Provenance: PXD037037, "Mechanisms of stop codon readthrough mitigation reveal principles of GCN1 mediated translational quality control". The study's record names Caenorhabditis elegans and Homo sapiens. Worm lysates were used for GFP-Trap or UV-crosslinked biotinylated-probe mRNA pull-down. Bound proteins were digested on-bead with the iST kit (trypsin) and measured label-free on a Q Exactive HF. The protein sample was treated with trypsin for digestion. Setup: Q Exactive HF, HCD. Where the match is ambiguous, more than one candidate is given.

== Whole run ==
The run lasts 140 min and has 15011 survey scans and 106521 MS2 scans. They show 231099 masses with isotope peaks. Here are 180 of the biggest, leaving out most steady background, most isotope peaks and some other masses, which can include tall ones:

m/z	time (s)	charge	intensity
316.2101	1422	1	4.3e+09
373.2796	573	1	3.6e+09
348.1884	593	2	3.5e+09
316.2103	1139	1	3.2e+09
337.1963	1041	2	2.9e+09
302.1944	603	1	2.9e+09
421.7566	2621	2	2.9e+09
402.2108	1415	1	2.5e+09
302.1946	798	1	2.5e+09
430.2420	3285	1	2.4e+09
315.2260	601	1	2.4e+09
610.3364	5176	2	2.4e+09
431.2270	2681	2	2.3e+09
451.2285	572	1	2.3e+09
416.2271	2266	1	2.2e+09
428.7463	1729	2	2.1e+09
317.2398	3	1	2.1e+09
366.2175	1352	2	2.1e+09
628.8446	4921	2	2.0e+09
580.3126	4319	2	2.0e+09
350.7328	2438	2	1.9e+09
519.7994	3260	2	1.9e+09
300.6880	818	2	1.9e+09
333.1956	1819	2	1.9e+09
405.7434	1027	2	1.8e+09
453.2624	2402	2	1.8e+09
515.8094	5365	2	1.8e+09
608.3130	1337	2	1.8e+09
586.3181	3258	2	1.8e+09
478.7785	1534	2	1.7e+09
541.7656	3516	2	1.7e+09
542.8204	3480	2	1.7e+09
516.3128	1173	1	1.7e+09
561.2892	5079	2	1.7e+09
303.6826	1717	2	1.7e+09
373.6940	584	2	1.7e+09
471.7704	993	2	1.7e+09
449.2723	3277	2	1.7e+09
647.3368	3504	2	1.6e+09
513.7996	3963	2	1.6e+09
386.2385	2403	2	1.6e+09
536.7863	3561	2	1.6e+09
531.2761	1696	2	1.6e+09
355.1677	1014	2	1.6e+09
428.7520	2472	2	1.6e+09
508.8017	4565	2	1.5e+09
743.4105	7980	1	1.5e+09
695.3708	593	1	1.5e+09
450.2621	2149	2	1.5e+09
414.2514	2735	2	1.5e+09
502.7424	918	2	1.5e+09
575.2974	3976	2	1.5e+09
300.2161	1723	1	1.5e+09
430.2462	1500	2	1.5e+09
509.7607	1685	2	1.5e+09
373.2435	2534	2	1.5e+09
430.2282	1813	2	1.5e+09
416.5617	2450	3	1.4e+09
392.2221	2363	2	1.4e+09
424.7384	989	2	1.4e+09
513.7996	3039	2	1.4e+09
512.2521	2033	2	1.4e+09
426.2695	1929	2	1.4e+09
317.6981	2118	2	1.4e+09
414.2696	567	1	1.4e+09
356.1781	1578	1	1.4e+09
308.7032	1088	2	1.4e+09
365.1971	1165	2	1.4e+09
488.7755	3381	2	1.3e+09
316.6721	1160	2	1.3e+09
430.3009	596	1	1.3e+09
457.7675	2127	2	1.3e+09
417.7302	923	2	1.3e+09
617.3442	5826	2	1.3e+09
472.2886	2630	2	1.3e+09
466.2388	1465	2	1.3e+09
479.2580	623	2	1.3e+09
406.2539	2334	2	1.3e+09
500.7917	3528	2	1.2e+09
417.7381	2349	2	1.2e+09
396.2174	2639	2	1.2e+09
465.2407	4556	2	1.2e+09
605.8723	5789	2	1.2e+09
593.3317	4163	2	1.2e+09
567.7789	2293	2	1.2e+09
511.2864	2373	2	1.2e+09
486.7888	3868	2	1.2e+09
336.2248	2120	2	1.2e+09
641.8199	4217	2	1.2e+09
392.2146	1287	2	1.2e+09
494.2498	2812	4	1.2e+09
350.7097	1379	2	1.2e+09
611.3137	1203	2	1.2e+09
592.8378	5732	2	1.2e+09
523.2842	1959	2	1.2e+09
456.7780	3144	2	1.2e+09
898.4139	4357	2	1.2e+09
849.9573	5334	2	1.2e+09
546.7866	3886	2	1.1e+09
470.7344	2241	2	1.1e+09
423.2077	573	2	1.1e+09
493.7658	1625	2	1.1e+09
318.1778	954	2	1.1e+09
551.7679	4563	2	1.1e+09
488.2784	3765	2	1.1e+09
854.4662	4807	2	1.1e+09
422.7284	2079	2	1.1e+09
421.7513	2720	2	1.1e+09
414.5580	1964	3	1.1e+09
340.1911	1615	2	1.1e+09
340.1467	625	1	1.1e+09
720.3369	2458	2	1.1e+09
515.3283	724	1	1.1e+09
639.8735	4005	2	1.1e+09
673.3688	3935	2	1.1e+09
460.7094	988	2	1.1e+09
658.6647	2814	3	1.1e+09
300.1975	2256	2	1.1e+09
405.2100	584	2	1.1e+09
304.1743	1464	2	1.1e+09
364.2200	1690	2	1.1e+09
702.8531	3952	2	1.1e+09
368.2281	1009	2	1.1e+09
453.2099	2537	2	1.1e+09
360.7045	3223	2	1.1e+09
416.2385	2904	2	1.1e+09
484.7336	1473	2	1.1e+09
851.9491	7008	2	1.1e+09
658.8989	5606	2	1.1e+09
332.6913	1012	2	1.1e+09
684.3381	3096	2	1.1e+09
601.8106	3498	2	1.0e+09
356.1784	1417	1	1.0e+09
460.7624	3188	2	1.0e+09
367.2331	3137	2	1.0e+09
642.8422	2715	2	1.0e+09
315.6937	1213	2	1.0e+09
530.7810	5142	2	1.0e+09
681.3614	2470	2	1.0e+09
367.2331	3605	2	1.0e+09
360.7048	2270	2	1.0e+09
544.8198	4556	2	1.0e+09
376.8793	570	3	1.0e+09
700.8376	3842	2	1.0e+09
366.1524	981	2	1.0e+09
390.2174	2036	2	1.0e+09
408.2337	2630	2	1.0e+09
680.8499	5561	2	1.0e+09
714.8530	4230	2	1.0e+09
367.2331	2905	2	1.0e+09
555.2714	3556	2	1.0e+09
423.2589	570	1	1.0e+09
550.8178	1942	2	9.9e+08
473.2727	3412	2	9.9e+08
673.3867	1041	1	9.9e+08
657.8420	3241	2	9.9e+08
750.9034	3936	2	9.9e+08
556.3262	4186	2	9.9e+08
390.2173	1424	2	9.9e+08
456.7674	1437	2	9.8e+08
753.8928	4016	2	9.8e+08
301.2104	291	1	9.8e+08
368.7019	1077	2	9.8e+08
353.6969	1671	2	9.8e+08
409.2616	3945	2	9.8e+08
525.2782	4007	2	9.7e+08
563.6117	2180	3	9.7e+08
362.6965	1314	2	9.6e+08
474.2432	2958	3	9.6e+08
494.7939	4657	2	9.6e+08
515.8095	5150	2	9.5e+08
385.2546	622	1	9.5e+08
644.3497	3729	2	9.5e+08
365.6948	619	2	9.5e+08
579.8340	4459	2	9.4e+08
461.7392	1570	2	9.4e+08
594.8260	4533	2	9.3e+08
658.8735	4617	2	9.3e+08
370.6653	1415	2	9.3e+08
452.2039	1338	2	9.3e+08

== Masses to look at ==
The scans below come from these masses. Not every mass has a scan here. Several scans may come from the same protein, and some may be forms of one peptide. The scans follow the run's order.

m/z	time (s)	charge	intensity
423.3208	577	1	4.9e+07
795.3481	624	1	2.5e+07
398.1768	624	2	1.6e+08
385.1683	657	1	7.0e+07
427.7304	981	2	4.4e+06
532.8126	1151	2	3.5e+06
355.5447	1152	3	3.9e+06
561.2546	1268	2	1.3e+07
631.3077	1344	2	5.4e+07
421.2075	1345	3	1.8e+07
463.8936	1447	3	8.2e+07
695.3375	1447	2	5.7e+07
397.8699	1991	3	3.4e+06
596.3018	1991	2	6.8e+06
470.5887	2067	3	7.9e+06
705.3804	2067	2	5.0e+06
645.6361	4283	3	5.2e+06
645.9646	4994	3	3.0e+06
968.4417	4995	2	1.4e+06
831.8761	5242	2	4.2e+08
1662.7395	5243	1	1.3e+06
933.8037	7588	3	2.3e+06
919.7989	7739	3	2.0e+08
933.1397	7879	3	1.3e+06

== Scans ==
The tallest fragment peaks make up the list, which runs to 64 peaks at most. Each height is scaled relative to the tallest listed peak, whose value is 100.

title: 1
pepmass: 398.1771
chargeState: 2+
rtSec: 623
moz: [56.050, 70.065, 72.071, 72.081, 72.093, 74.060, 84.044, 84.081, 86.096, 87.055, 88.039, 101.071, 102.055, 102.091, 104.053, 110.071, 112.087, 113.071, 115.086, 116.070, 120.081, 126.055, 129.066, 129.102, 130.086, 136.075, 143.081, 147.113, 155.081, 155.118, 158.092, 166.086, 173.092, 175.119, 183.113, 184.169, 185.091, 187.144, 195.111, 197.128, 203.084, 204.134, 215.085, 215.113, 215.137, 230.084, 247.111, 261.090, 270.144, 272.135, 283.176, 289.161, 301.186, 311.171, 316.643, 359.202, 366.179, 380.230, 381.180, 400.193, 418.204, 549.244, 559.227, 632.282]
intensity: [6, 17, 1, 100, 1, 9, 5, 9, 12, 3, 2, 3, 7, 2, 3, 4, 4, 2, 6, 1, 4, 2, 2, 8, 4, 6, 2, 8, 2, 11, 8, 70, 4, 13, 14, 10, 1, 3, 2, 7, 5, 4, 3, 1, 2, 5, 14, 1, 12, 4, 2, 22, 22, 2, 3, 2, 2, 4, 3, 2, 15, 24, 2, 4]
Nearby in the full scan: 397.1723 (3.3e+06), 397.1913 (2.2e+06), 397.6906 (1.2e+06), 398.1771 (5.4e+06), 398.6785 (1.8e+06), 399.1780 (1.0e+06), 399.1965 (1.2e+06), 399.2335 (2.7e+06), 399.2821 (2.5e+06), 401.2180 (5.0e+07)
Proposed peptide: VM(+15.99)MEGGR
P(correct): 0.99
From: Polyadenylate-binding protein 1 (PABPC1, P11940, Homo sapiens) (or a close relative)
Peak labels: 175.119 = y1 +R, 289.161 = y3 +GG, 418.204 = y4 +E, 549.244 = y5 +M, 247.111 = b2 +VM(+15.99), 158.092 = y1-NH3, 215.113 = y2-NH3, 272.135 = y3-NH3, 400.193 = y4-H2O, 632.282 = y6-CH4SO, 183.113 = b2-CH4SO, 366.179 = precursor-CH4SO^2+, 72.081 = imm V, 84.044 = imm E-H2O, 102.055 = imm E, 104.053 = imm M, 112.087 = imm R-NH3

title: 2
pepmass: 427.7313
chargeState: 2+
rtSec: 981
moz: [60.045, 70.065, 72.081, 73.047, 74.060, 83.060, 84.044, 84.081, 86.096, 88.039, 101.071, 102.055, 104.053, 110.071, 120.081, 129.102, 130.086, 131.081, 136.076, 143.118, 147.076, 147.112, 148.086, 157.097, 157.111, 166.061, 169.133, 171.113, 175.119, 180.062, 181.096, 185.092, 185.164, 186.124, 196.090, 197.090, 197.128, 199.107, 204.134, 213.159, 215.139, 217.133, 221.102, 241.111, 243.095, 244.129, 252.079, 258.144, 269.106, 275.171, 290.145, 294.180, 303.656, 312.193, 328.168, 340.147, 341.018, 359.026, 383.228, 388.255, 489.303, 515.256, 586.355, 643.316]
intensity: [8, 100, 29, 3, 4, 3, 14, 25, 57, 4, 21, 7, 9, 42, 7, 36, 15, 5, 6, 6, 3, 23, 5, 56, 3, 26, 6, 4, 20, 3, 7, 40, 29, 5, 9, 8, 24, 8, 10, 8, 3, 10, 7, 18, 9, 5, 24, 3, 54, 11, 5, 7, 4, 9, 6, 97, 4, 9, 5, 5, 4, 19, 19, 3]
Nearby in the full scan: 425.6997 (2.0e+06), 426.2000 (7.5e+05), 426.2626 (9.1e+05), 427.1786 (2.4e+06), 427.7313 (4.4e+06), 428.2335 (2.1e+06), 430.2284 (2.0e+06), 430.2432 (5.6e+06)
Proposed peptide: MHPTLAGK
P(correct): 0.99
From: Polyadenylate-binding protein 1 (PABPC1, P11940, Homo sapiens) (or a close relative)
Peak labels: 147.112 = y1 +K, 204.134 = y2 +G, 275.171 = y3 +A, 388.255 = y4 +L, 489.303 = y5 +T, 586.355 = y6 +P, 269.106 = b2 +MH, 129.102 = y1-H2O, 130.086 = y1-NH3, 186.124 = y2-H2O, 258.144 = y3-NH3, 241.111 = a2, 294.180 = PTL-H2O internal, 312.193 = PTL internal, 383.228 = PTLA internal, 70.065 = imm P, 74.060 = imm T, 84.081 = imm K-NH3, 86.096 = imm L/I, 104.053 = imm M, 110.071 = imm H

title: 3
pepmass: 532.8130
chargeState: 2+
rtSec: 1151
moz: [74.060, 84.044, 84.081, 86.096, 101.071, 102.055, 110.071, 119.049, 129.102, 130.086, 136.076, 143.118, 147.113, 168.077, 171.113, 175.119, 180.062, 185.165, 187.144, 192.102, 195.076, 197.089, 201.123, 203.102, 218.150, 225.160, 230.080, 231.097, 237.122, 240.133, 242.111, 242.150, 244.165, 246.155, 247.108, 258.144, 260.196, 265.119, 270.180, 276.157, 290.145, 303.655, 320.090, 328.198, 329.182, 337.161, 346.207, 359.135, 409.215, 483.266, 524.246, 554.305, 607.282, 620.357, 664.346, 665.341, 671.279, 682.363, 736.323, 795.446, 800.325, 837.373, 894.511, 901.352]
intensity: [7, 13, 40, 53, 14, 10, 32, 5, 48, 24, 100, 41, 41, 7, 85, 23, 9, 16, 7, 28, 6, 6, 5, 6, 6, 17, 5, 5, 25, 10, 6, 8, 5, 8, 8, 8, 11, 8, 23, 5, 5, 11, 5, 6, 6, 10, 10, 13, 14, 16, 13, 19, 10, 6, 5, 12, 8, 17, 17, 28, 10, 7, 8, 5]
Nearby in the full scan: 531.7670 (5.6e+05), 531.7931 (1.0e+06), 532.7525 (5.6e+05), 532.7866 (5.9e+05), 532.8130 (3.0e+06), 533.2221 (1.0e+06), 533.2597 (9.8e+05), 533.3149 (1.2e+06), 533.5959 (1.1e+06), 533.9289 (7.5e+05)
Proposed peptide: VAVLQAHQAK
P(correct): 0.99
From: Polyadenylate-binding protein 1 (PABPC1, P11940, Homo sapiens) (or a close relative)
Peak labels: 147.113 = y1 +K, 218.150 = y2 +A, 346.207 = y3 +Q, 483.266 = y4 +H, 554.305 = y5 +A, 682.363 = y6 +Q, 795.446 = y7 +L, 894.511 = y8 +V, 171.113 = b2 +VA, 270.180 = b3 +V, 129.102 = y1-H2O, 130.086 = y1-NH3, 201.123 = y2-NH3, 328.198 = y3-H2O, 329.182 = y3-NH3, 665.341 = y6-NH3, 143.118 = a2, 242.150 = LQ internal, 337.161 = QAH internal, 84.044 = imm Q-NH3, 84.081 = imm K-NH3, 86.096 = imm L/I, 101.071 = imm Q, 110.071 = imm H

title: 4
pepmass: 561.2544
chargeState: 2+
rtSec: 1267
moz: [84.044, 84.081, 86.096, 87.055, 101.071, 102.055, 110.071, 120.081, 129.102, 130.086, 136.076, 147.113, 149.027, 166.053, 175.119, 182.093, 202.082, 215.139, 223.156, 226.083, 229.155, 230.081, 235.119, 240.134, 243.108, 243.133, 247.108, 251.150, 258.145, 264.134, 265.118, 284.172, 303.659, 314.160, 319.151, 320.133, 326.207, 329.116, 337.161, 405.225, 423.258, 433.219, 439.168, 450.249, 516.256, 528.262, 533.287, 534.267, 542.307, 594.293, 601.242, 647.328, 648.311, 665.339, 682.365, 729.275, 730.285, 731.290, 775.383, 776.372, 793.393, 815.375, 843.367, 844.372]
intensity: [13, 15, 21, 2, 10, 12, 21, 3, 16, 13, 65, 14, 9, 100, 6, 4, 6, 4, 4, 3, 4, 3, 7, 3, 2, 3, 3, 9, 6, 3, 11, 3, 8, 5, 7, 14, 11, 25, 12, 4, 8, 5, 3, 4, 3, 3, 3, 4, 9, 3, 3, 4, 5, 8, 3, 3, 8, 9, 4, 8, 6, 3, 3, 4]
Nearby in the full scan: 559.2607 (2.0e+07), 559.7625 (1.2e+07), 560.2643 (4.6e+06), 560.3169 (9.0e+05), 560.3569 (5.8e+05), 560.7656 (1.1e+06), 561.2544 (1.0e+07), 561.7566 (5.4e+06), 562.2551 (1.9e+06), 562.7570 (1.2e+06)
Proposed peptide: QAHLTNQYM(+15.99)
P(correct): 0.99
From: Polyadenylate-binding protein 1 (PABPC1, P11940, Homo sapiens)
Peak labels: 166.053 = y1 +M(+15.99), 329.116 = y2 +Y, 337.161 = b3 +QAH, 450.249 = b4 +L, 665.339 = b6 +TN, 793.393 = b7 +Q, 102.055 = y1-CH4SO, 265.118 = y2-CH4SO, 439.168 = y3-H2O, 182.093 = b2-H2O, 319.151 = b3-H2O, 320.133 = b3-NH3, 433.219 = b4-NH3, 533.287 = b5-H2O, 534.267 = b5-NH3, 647.328 = b6-H2O, 648.311 = b6-NH3, 775.383 = b7-H2O, 776.372 = b7-NH3, 101.071 = a1, 215.139 = LT internal, 223.156 = HL-CO internal, 243.108 = NQ internal, 251.150 = HL internal, 84.044 = imm Q-NH3, 86.096 = imm L/I, 87.055 = imm N, 110.071 = imm H, 136.076 = imm Y

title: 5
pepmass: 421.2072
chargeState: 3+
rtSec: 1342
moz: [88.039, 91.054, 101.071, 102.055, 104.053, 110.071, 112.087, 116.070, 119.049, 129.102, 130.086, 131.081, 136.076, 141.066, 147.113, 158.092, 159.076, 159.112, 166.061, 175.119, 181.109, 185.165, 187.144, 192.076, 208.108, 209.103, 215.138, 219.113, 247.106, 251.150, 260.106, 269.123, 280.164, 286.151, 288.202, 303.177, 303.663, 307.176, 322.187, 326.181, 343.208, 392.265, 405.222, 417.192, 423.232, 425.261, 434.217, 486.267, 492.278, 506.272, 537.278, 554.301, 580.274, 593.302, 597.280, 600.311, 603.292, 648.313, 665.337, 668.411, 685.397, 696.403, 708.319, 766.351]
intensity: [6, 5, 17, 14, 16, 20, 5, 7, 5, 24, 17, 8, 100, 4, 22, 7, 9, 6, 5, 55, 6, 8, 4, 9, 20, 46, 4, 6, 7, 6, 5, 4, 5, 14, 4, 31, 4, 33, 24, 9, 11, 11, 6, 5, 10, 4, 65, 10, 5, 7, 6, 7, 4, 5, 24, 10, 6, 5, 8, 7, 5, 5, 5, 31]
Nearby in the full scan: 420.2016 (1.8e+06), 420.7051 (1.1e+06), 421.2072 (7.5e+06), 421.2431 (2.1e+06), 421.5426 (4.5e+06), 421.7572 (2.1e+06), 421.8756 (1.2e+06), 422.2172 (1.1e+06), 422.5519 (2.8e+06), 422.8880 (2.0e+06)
Proposed peptide: AHLTNQYMQR
P(correct): 0.99
From: Polyadenylate-binding protein 1 (PABPC1, P11940, Homo sapiens) (or a close relative)
Peak labels: 175.119 = y1 +R, 303.177 = y2 +Q, 434.217 = y3 +M, 597.280 = y4 +Y, 209.103 = b2 +AH, 322.187 = b3 +L, 423.232 = b4 +T, 537.278 = b5 +N, 665.337 = b6 +Q, 158.092 = y1-NH3, 286.151 = y2-NH3, 417.192 = y3-NH3, 708.319 = y5-NH3, 405.222 = b4-H2O, 648.313 = b6-NH3, 181.109 = a2, 187.144 = LT-CO internal, 215.138 = LT internal, 251.150 = HL internal, 260.106 = MQ internal, 101.071 = imm Q, 104.053 = imm M, 110.071 = imm H, 112.087 = imm R-NH3, 136.076 = imm Y

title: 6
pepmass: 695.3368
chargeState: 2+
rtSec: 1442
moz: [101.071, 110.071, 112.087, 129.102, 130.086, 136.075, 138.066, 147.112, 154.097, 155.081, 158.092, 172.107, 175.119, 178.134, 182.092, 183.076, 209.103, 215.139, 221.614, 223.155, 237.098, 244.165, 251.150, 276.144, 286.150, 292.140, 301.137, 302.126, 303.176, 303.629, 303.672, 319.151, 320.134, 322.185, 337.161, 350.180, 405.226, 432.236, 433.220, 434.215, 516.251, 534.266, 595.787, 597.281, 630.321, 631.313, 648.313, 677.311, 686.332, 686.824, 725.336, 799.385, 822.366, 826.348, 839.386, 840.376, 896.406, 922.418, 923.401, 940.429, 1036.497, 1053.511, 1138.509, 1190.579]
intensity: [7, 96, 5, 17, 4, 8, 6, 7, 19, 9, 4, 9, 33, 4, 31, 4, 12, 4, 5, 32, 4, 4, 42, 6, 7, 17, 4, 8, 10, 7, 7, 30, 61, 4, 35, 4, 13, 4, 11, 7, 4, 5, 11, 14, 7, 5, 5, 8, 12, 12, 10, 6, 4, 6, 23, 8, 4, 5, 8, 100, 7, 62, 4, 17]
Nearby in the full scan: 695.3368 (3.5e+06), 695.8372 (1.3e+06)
Relative to scan 5, this peptide measures about 128.06 Da heavier. Shared peaks include scan 5's y1, y2, y3 and y4. Shifted by that mass: that scan's b2 to 337.161 (b3 here).
Proposed peptide: QAHLTNQYMQR
P(correct): 0.99
From: Polyadenylate-binding protein 1 (PABPC1, P11940, Homo sapiens)
Peak labels: 175.119 = y1 +R, 303.176 = y2 +Q, 434.215 = y3 +M, 597.281 = y4 +Y, 725.336 = y5 +Q, 839.386 = y6 +N, 940.429 = y7 +T, 1053.511 = y8 +L, 1190.579 = y9 +H, 595.787 = y9^2+, 631.313 = y10^2+ +A, 337.161 = b3 +QAH, 158.092 = y1-NH3, 286.150 = y2-NH3, 822.366 = y6-NH3, 922.418 = y7-H2O, 923.401 = y7-NH3, 1036.497 = y8-NH3, 182.092 = b2-H2O, 183.076 = b2-NH3, 319.151 = b3-H2O, 320.134 = b3-NH3, 432.236 = b4-H2O, 433.220 = b4-NH3, 534.266 = b5-NH3, 648.313 = b6-NH3, 101.071 = a1, 172.107 = a2, 686.332 = precursor-H2O^2+, 686.824 = precursor-NH3^2+, 209.103 = AH internal, 215.139 = LT internal, 223.155 = HL-CO internal, 251.150 = HL internal, 322.185 = AHL internal, 110.071 = imm H, 112.087 = imm R-NH3, 136.075 = imm Y

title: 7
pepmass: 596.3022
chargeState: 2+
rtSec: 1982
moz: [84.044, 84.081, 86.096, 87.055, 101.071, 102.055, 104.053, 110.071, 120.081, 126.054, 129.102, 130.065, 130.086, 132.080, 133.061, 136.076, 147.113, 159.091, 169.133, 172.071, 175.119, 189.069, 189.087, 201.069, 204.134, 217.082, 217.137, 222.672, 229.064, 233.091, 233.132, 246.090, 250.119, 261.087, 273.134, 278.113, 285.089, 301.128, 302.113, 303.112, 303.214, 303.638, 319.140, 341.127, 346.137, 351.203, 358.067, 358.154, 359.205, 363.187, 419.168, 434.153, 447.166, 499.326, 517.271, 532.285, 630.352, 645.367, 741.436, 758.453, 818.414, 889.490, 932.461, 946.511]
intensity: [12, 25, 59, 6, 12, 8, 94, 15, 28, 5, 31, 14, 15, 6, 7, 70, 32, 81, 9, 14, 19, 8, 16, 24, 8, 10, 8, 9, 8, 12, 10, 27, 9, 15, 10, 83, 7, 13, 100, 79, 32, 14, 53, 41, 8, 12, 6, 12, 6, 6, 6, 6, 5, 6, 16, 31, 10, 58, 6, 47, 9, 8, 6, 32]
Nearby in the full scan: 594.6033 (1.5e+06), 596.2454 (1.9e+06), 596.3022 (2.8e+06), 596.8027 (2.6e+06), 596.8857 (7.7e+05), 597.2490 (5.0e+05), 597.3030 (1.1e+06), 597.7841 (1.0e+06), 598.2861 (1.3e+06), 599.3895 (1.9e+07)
Proposed peptide: MNGMLLNDRK
P(correct): 0.99
From: Polyadenylate-binding protein 1 (PABPC1, P11940, Homo sapiens) (or a close relative)
Peak labels: 147.113 = y1 +K, 303.214 = y2 +R, 532.285 = y4 +ND, 645.367 = y5 +L, 758.453 = y6 +L, 889.490 = y7 +M, 946.511 = y8 +G, 246.090 = b2 +MN, 303.112 = b3 +G, 434.153 = b4 +M, 129.102 = y1-H2O, 130.086 = y1-NH3, 229.064 = b2-NH3, 84.081 = imm K-NH3, 86.096 = imm L/I, 87.055 = imm N, 104.053 = imm M

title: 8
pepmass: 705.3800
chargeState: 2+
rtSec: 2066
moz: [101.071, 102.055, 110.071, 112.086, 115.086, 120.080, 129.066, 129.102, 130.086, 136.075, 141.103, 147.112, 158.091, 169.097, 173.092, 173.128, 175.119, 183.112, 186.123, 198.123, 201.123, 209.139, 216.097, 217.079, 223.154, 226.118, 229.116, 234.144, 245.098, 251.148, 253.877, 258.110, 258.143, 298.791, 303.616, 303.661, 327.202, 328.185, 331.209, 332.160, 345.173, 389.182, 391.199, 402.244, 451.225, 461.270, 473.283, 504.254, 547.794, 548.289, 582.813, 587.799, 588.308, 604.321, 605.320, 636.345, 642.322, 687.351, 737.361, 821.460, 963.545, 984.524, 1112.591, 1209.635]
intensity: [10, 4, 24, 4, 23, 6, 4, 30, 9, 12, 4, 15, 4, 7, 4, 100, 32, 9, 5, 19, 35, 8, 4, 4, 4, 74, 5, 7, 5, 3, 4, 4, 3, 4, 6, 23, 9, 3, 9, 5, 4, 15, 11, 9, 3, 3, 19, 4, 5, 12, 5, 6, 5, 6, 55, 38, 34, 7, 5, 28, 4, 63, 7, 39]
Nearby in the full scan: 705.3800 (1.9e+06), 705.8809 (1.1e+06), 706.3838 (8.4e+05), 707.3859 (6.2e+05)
Proposed peptide: TVPQYK(+57.02)YAAGVR
P(correct): 0.90
From: Polyadenylate-binding protein 1 (PABPC1, P11940, Homo sapiens)
Peak labels: 175.119 = y1 +R, 331.209 = y3 +GV, 402.244 = y4 +A, 473.283 = y5 +A, 636.345 = y6 +Y, 821.460 = y7 +K(+57.02), 984.524 = y8 +Y, 1112.591 = y9 +Q, 1209.635 = y10 +P, 605.320 = y10^2+, 201.123 = b2 +TV, 158.091 = y1-NH3, 183.112 = b2-H2O, 173.128 = a2, 129.066 = AG internal, 198.123 = PQ-CO internal, 226.118 = PQ internal, 389.182 = PQY internal, 737.361 = PQYK(+57.02)Y internal, 101.071 = imm Q, 112.086 = imm R-NH3, 136.075 = imm Y

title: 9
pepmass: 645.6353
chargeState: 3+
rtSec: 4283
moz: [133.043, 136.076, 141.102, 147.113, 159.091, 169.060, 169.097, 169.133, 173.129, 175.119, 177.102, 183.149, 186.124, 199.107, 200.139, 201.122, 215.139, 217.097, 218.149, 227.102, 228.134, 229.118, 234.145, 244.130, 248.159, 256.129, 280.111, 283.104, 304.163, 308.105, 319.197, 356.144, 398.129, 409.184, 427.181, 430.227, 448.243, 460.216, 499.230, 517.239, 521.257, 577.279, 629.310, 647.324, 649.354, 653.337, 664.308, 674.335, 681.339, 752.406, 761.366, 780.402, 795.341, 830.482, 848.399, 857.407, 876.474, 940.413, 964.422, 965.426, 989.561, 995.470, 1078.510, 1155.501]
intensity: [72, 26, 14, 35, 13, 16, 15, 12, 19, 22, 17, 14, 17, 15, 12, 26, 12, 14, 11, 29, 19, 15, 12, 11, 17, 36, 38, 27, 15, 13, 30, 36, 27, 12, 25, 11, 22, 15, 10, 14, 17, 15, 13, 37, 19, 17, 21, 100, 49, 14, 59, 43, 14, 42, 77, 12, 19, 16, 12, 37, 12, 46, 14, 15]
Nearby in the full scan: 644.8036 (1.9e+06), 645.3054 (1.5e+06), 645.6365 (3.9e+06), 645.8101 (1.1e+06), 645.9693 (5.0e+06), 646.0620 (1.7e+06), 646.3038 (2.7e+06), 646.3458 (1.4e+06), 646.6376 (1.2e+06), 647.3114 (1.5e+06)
Proposed peptide: SK(+57.02)GFGFVC(+57.02)FSSPEEATK
P(correct): 0.50
Runners-up: (+57.02)-SKGFGFVC(+57.02)FSSPEEATK, probability 0.20
The site of the modification is ambiguous.
From: Polyadenylate-binding protein 1 (PABPC1, P11940, Homo sapiens) (or a close relative), if the peptide is right
Peak labels (first sequence): 147.113 = y1 +K, 248.159 = y2 +T, 319.197 = y3 +A, 448.243 = y4 +E, 577.279 = y5 +E, 674.335 = y6 +P, 761.366 = y7 +S, 848.399 = y8 +S, 995.470 = y9 +F, 1155.501 = y10 +C(+57.02), 681.339 = b6, 780.402 = b7 +V, 430.227 = y4-H2O, 256.129 = b2-NH3, 460.216 = b4-NH3, 517.239 = b5-NH3, 664.308 = b6-NH3, 653.337 = a6, 752.406 = a7, 304.163 = GFV internal, 356.144 = PEE internal, 409.184 = GFGF internal, 427.181 = PEEA internal, 133.043 = imm C(cam)

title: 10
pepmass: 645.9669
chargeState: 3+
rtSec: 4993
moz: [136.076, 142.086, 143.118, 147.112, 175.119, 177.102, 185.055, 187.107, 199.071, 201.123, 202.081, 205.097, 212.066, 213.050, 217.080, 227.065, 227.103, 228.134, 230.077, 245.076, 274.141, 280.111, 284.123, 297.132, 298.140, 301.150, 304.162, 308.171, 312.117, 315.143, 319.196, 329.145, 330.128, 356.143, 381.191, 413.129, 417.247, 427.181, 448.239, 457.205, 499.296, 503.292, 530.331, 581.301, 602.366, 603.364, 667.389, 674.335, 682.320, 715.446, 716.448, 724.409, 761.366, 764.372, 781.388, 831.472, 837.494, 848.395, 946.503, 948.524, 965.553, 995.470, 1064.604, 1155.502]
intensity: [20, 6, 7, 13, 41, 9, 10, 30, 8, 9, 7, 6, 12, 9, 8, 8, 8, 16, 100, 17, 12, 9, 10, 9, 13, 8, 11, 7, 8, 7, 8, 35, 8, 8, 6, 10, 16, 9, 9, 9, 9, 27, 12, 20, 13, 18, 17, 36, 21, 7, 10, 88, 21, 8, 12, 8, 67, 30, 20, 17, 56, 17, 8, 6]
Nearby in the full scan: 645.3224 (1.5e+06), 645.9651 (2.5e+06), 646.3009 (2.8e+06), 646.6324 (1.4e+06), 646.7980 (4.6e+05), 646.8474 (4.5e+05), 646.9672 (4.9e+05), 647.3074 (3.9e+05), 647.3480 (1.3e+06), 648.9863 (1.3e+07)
Proposed peptide: SK(+58.01)GFGFVC(+57.02)FSSPEEATK
P(correct): 0.70
From: Polyadenylate-binding protein 1 (PABPC1, P11940, Homo sapiens) (or a close relative), if the peptide is right
Peak labels: 147.112 = y1 +K, 319.196 = y3 +AT, 448.239 = y4 +E, 674.335 = y6 +PE, 761.366 = y7 +S, 381.191 = y7^2+, 848.395 = y8 +S, 995.470 = y9 +F, 1155.502 = y10 +C(+57.02), 274.141 = b2 +SK(+58.01), 682.320 = b6, 781.388 = b7 +V

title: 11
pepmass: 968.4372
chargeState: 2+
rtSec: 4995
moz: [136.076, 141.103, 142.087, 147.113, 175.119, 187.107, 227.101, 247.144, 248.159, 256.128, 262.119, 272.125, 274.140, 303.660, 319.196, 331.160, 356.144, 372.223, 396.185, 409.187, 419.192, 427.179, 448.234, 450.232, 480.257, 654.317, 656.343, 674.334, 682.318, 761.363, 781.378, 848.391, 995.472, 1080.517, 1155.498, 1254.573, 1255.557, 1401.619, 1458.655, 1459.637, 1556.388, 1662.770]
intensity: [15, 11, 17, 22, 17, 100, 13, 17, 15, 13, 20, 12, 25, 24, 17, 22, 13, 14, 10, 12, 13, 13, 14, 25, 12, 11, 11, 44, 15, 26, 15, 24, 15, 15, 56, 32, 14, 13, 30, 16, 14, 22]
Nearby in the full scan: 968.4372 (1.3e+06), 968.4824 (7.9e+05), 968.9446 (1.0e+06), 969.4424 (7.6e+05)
Proposed peptide: SK(+58.01)GFGFVC(+57.02)FSSPEEATK
P(correct): 0.70
From: Polyadenylate-binding protein 1 (PABPC1, P11940, Homo sapiens) (or a close relative), if the peptide is right
Peak labels: 147.113 = y1 +K, 248.159 = y2 +T, 319.196 = y3 +A, 448.234 = y4 +E, 674.334 = y6 +PE, 761.363 = y7 +S, 848.391 = y8 +S, 995.472 = y9 +F, 1155.498 = y10 +C(+57.02), 1254.573 = y11 +V, 1401.619 = y12 +F, 1458.655 = y13 +G, 1662.770 = y15 +GF, 274.140 = b2 +SK(+58.01), 331.160 = b3 +G, 682.318 = b6 +FGF, 781.378 = b7 +V, 256.128 = b2-H2O, 227.101 = PE internal, 247.144 = FV internal, 262.119 = GFG internal, 272.125 = SSP internal, 356.144 = PEE internal, 409.187 = GFGF internal, 419.192 = FSSP internal, 427.179 = PEEA internal

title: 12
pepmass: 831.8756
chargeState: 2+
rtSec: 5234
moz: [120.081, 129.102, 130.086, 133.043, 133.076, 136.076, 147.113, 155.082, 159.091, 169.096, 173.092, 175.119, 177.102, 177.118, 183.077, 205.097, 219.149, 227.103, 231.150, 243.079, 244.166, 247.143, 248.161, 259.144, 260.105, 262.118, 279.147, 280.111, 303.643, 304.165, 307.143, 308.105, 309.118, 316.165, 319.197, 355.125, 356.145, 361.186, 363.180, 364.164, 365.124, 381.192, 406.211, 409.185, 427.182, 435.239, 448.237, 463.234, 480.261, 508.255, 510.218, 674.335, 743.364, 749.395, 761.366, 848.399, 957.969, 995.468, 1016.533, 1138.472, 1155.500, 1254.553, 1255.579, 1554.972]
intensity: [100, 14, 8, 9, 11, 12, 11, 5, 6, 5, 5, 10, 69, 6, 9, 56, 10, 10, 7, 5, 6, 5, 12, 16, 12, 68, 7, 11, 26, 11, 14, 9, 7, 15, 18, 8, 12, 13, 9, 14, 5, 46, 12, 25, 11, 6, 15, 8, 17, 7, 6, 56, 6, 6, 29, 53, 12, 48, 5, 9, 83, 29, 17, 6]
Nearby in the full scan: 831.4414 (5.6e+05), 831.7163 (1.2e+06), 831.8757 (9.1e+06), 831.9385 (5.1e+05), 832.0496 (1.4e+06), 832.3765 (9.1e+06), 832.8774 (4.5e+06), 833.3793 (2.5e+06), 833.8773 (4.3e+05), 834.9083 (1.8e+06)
Proposed peptide: GFGFVC(+57.02)FSSPEEATK
P(correct): 0.99
From: Polyadenylate-binding protein 1 (PABPC1, P11940, Homo sapiens) (or a close relative)
Peak labels: 147.113 = y1 +K, 248.161 = y2 +T, 319.197 = y3 +A, 448.237 = y4 +E, 674.335 = y6 +PE, 761.366 = y7 +S, 381.192 = y7^2+, 848.399 = y8 +S, 995.468 = y9 +F, 1155.500 = y10 +C(+57.02), 1254.553 = y11 +V, 205.097 = b2 +GF, 262.118 = b3 +G, 409.185 = b4 +F, 508.255 = b5 +V, 129.102 = y1-H2O, 130.086 = y1-NH3, 743.364 = y7-H2O, 1138.472 = y10-NH3, 177.102 = a2, 480.261 = a5, 155.082 = AT-H2O internal, 173.092 = AT internal, 219.149 = FV-CO internal, 227.103 = PE internal, 247.143 = FV internal, 260.105 = VC(+57.02) internal, 280.111 = C(+57.02)F-CO internal, 304.165 = GFV internal, 308.105 = C(+57.02)F internal, 356.145 = PEE internal, 427.182 = PEEA internal, 120.081 = imm F, 133.043 = imm C(cam)

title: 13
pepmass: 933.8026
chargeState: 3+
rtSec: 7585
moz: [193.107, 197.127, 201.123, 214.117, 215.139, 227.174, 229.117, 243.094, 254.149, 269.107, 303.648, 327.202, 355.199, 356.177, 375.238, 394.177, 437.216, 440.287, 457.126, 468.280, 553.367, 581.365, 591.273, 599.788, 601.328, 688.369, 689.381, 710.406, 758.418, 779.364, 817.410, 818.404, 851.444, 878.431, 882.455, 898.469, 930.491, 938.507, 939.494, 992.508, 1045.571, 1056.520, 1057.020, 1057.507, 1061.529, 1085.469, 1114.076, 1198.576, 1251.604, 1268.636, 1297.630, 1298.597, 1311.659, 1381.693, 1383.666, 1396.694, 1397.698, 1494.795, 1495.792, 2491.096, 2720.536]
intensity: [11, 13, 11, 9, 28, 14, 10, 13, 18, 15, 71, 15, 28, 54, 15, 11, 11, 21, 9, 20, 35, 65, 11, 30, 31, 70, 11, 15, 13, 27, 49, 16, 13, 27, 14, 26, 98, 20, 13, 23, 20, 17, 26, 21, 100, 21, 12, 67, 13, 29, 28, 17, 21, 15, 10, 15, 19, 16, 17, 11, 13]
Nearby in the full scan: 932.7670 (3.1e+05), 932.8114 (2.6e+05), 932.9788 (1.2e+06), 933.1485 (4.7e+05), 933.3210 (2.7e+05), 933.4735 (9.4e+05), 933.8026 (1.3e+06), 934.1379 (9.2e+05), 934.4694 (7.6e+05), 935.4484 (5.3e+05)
Proposed peptide: unassigned

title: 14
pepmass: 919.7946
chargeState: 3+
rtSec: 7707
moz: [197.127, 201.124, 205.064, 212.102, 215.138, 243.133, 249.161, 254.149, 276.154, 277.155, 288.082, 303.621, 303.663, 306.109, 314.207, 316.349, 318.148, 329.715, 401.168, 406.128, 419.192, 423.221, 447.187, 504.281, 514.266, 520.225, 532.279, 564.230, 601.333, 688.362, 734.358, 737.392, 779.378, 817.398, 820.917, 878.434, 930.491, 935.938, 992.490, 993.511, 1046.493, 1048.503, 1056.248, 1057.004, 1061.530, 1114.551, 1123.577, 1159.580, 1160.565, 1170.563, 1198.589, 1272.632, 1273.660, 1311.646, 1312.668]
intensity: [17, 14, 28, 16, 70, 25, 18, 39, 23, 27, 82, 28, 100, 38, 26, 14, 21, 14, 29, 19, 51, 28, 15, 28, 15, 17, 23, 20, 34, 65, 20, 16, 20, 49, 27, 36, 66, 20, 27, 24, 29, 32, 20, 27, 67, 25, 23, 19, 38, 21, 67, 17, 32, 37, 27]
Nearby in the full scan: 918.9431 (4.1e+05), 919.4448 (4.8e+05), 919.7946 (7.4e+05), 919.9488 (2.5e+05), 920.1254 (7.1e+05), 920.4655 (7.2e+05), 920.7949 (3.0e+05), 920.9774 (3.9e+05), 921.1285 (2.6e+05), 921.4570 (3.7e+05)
Proposed peptide: ITGM(+15.99)LLEIDN(+0.98)SELLHMLESPESLR
P(correct): 0.98
From: Polyadenylate-binding protein 1 (PABPC1, P11940, Homo sapiens) (or a close relative)
Peak labels: 504.281 = y4, 601.333 = y5 +P, 688.362 = y6 +S, 817.398 = y7 +E, 930.491 = y8 +L, 1061.530 = y9 +M, 1198.589 = y10 +H, 820.917 = y14^2+, 878.434 = y15^2+ +N(+0.98), 935.938 = y16^2+ +D, 992.490 = y17^2+ +I, 1057.004 = y18^2+ +E, 215.138 = b2 +IT, 419.192 = b4 +GM(+15.99), 532.279 = b5 +L, 1048.503 = y18-NH3^2+, 197.127 = b2-H2O, 254.149 = b3-H2O, 514.266 = b5-H2O, 201.124 = SL internal, 205.064 = GM(+15.99) internal, 243.133 = LE internal, 306.109 = TGM(+15.99) internal, 318.148 = GM(+15.99)L internal, 401.168 = SPES internal

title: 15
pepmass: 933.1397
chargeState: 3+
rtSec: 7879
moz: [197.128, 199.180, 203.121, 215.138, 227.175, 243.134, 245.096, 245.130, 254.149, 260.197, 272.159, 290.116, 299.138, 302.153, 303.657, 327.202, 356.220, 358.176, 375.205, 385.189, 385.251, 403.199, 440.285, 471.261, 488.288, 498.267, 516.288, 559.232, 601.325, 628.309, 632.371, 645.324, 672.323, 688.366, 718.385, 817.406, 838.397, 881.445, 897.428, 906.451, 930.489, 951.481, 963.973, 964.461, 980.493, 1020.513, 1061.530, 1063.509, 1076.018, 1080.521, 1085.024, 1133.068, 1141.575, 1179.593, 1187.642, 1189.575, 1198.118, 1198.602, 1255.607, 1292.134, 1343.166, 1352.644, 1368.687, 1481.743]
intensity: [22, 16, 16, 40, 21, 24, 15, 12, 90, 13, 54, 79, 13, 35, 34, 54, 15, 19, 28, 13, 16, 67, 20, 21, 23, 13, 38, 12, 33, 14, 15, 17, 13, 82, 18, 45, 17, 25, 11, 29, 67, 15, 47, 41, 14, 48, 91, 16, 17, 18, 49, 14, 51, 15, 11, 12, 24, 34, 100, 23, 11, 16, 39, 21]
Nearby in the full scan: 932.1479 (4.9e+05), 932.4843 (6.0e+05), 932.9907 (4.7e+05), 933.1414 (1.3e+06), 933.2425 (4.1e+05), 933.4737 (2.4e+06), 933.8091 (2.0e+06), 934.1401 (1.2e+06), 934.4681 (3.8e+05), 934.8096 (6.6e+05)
Relative to scan 14, this peptide measures about 40.04 Da heavier. The peaks in common include scan 14's b2, y5, y6, y7, y8 and y9.
Proposed peptide: ITGMLLEIDNSELLH(+57.02)MLESPESLR
P(correct): 0.75
From: Polyadenylate-binding protein 1 (PABPC1, P11940, Homo sapiens) (or a close relative), if the peptide is right
Peak labels: 601.325 = y5, 688.366 = y6 +S, 817.406 = y7 +E, 930.489 = y8 +L, 1061.530 = y9 +M, 1255.607 = y10 +H(+57.02), 628.309 = y10^2+, 1368.687 = y11 +L, 906.451 = y15^2+, 963.973 = y16^2+ +D, 1020.513 = y17^2+ +I, 1085.024 = y18^2+ +E, 1141.575 = y19^2+ +L, 1198.118 = y20^2+ +L, 1292.134 = y22^2+ +GM, 215.138 = b2 +IT, 272.159 = b3 +G, 403.199 = b4 +M, 516.288 = b5 +L, 897.428 = y15-H2O^2+, 1076.018 = y18-H2O^2+, 1133.068 = y19-NH3^2+, 197.128 = b2-H2O, 254.149 = b3-H2O, 385.189 = b4-H2O, 498.267 = b5-H2O, 375.205 = a4, 488.288 = a5, 199.180 = LL-CO internal, 227.175 = LL internal, 243.134 = LE internal, 245.130 = ML internal, 290.116 = TGM internal, 302.153 = GML internal, 356.220 = LLE internal

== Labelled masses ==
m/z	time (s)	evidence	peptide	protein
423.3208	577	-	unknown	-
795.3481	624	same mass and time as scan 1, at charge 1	VM(+15.99)MEGGR	PABPC1 (or a close relative)
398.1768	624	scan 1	VM(+15.99)MEGGR	PABPC1 (or a close relative)
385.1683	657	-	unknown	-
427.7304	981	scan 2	MHPTLAGK	PABPC1 (or a close relative)
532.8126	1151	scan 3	VAVLQAHQAK	PABPC1 (or a close relative)
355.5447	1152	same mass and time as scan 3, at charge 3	VAVLQAHQAK	PABPC1 (or a close relative)
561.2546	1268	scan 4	QAHLTNQYM(+15.99)	PABPC1
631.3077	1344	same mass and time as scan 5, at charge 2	AHLTNQYMQR	PABPC1 (or a close relative)
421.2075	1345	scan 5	AHLTNQYMQR	PABPC1 (or a close relative)
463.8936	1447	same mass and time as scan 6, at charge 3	QAHLTNQYMQR	PABPC1
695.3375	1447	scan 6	QAHLTNQYMQR	PABPC1
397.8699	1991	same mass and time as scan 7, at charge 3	MNGMLLNDRK	PABPC1 (or a close relative)
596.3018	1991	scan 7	MNGMLLNDRK	PABPC1 (or a close relative)
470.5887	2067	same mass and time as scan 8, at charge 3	TVPQYK(+57.02)YAAGVR	PABPC1
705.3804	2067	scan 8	TVPQYK(+57.02)YAAGVR	PABPC1
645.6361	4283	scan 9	SK(+57.02)GFGFVC(+57.02)FSSPEEATK (uncertain)	PABPC1 (or a close relative), if the peptide is right
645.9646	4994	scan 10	SK(+58.01)GFGFVC(+57.02)FSSPEEATK (uncertain)	PABPC1 (or a close relative), if the peptide is right
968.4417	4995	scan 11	SK(+58.01)GFGFVC(+57.02)FSSPEEATK (uncertain)	PABPC1 (or a close relative), if the peptide is right
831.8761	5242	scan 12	GFGFVC(+57.02)FSSPEEATK	PABPC1 (or a close relative)
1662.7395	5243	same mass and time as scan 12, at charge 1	GFGFVC(+57.02)FSSPEEATK	PABPC1 (or a close relative)
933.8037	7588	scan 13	unknown	-
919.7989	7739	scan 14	ITGM(+15.99)LLEIDN(+0.98)SELLHMLESPESLR	PABPC1 (or a close relative)
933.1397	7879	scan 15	ITGMLLEIDNSELLH(+57.02)MLESPESLR (uncertain)	PABPC1 (or a close relative), if the peptide is right

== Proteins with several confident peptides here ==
- Scans 1, 2, 3, 4, 5, 6, 7, 8, 12 and 14: 10 peptides of Polyadenylate-binding protein 1 (PABPC1, P11940, Homo sapiens). These scans cover residues 158-167, 325-331, 334-348, 375-385, 507-518, 573-604 and 611-620 of its 636 residues. 7 of the peptides could also come from a close relative. Scans 9, 10, 11 and 15 may belong here too.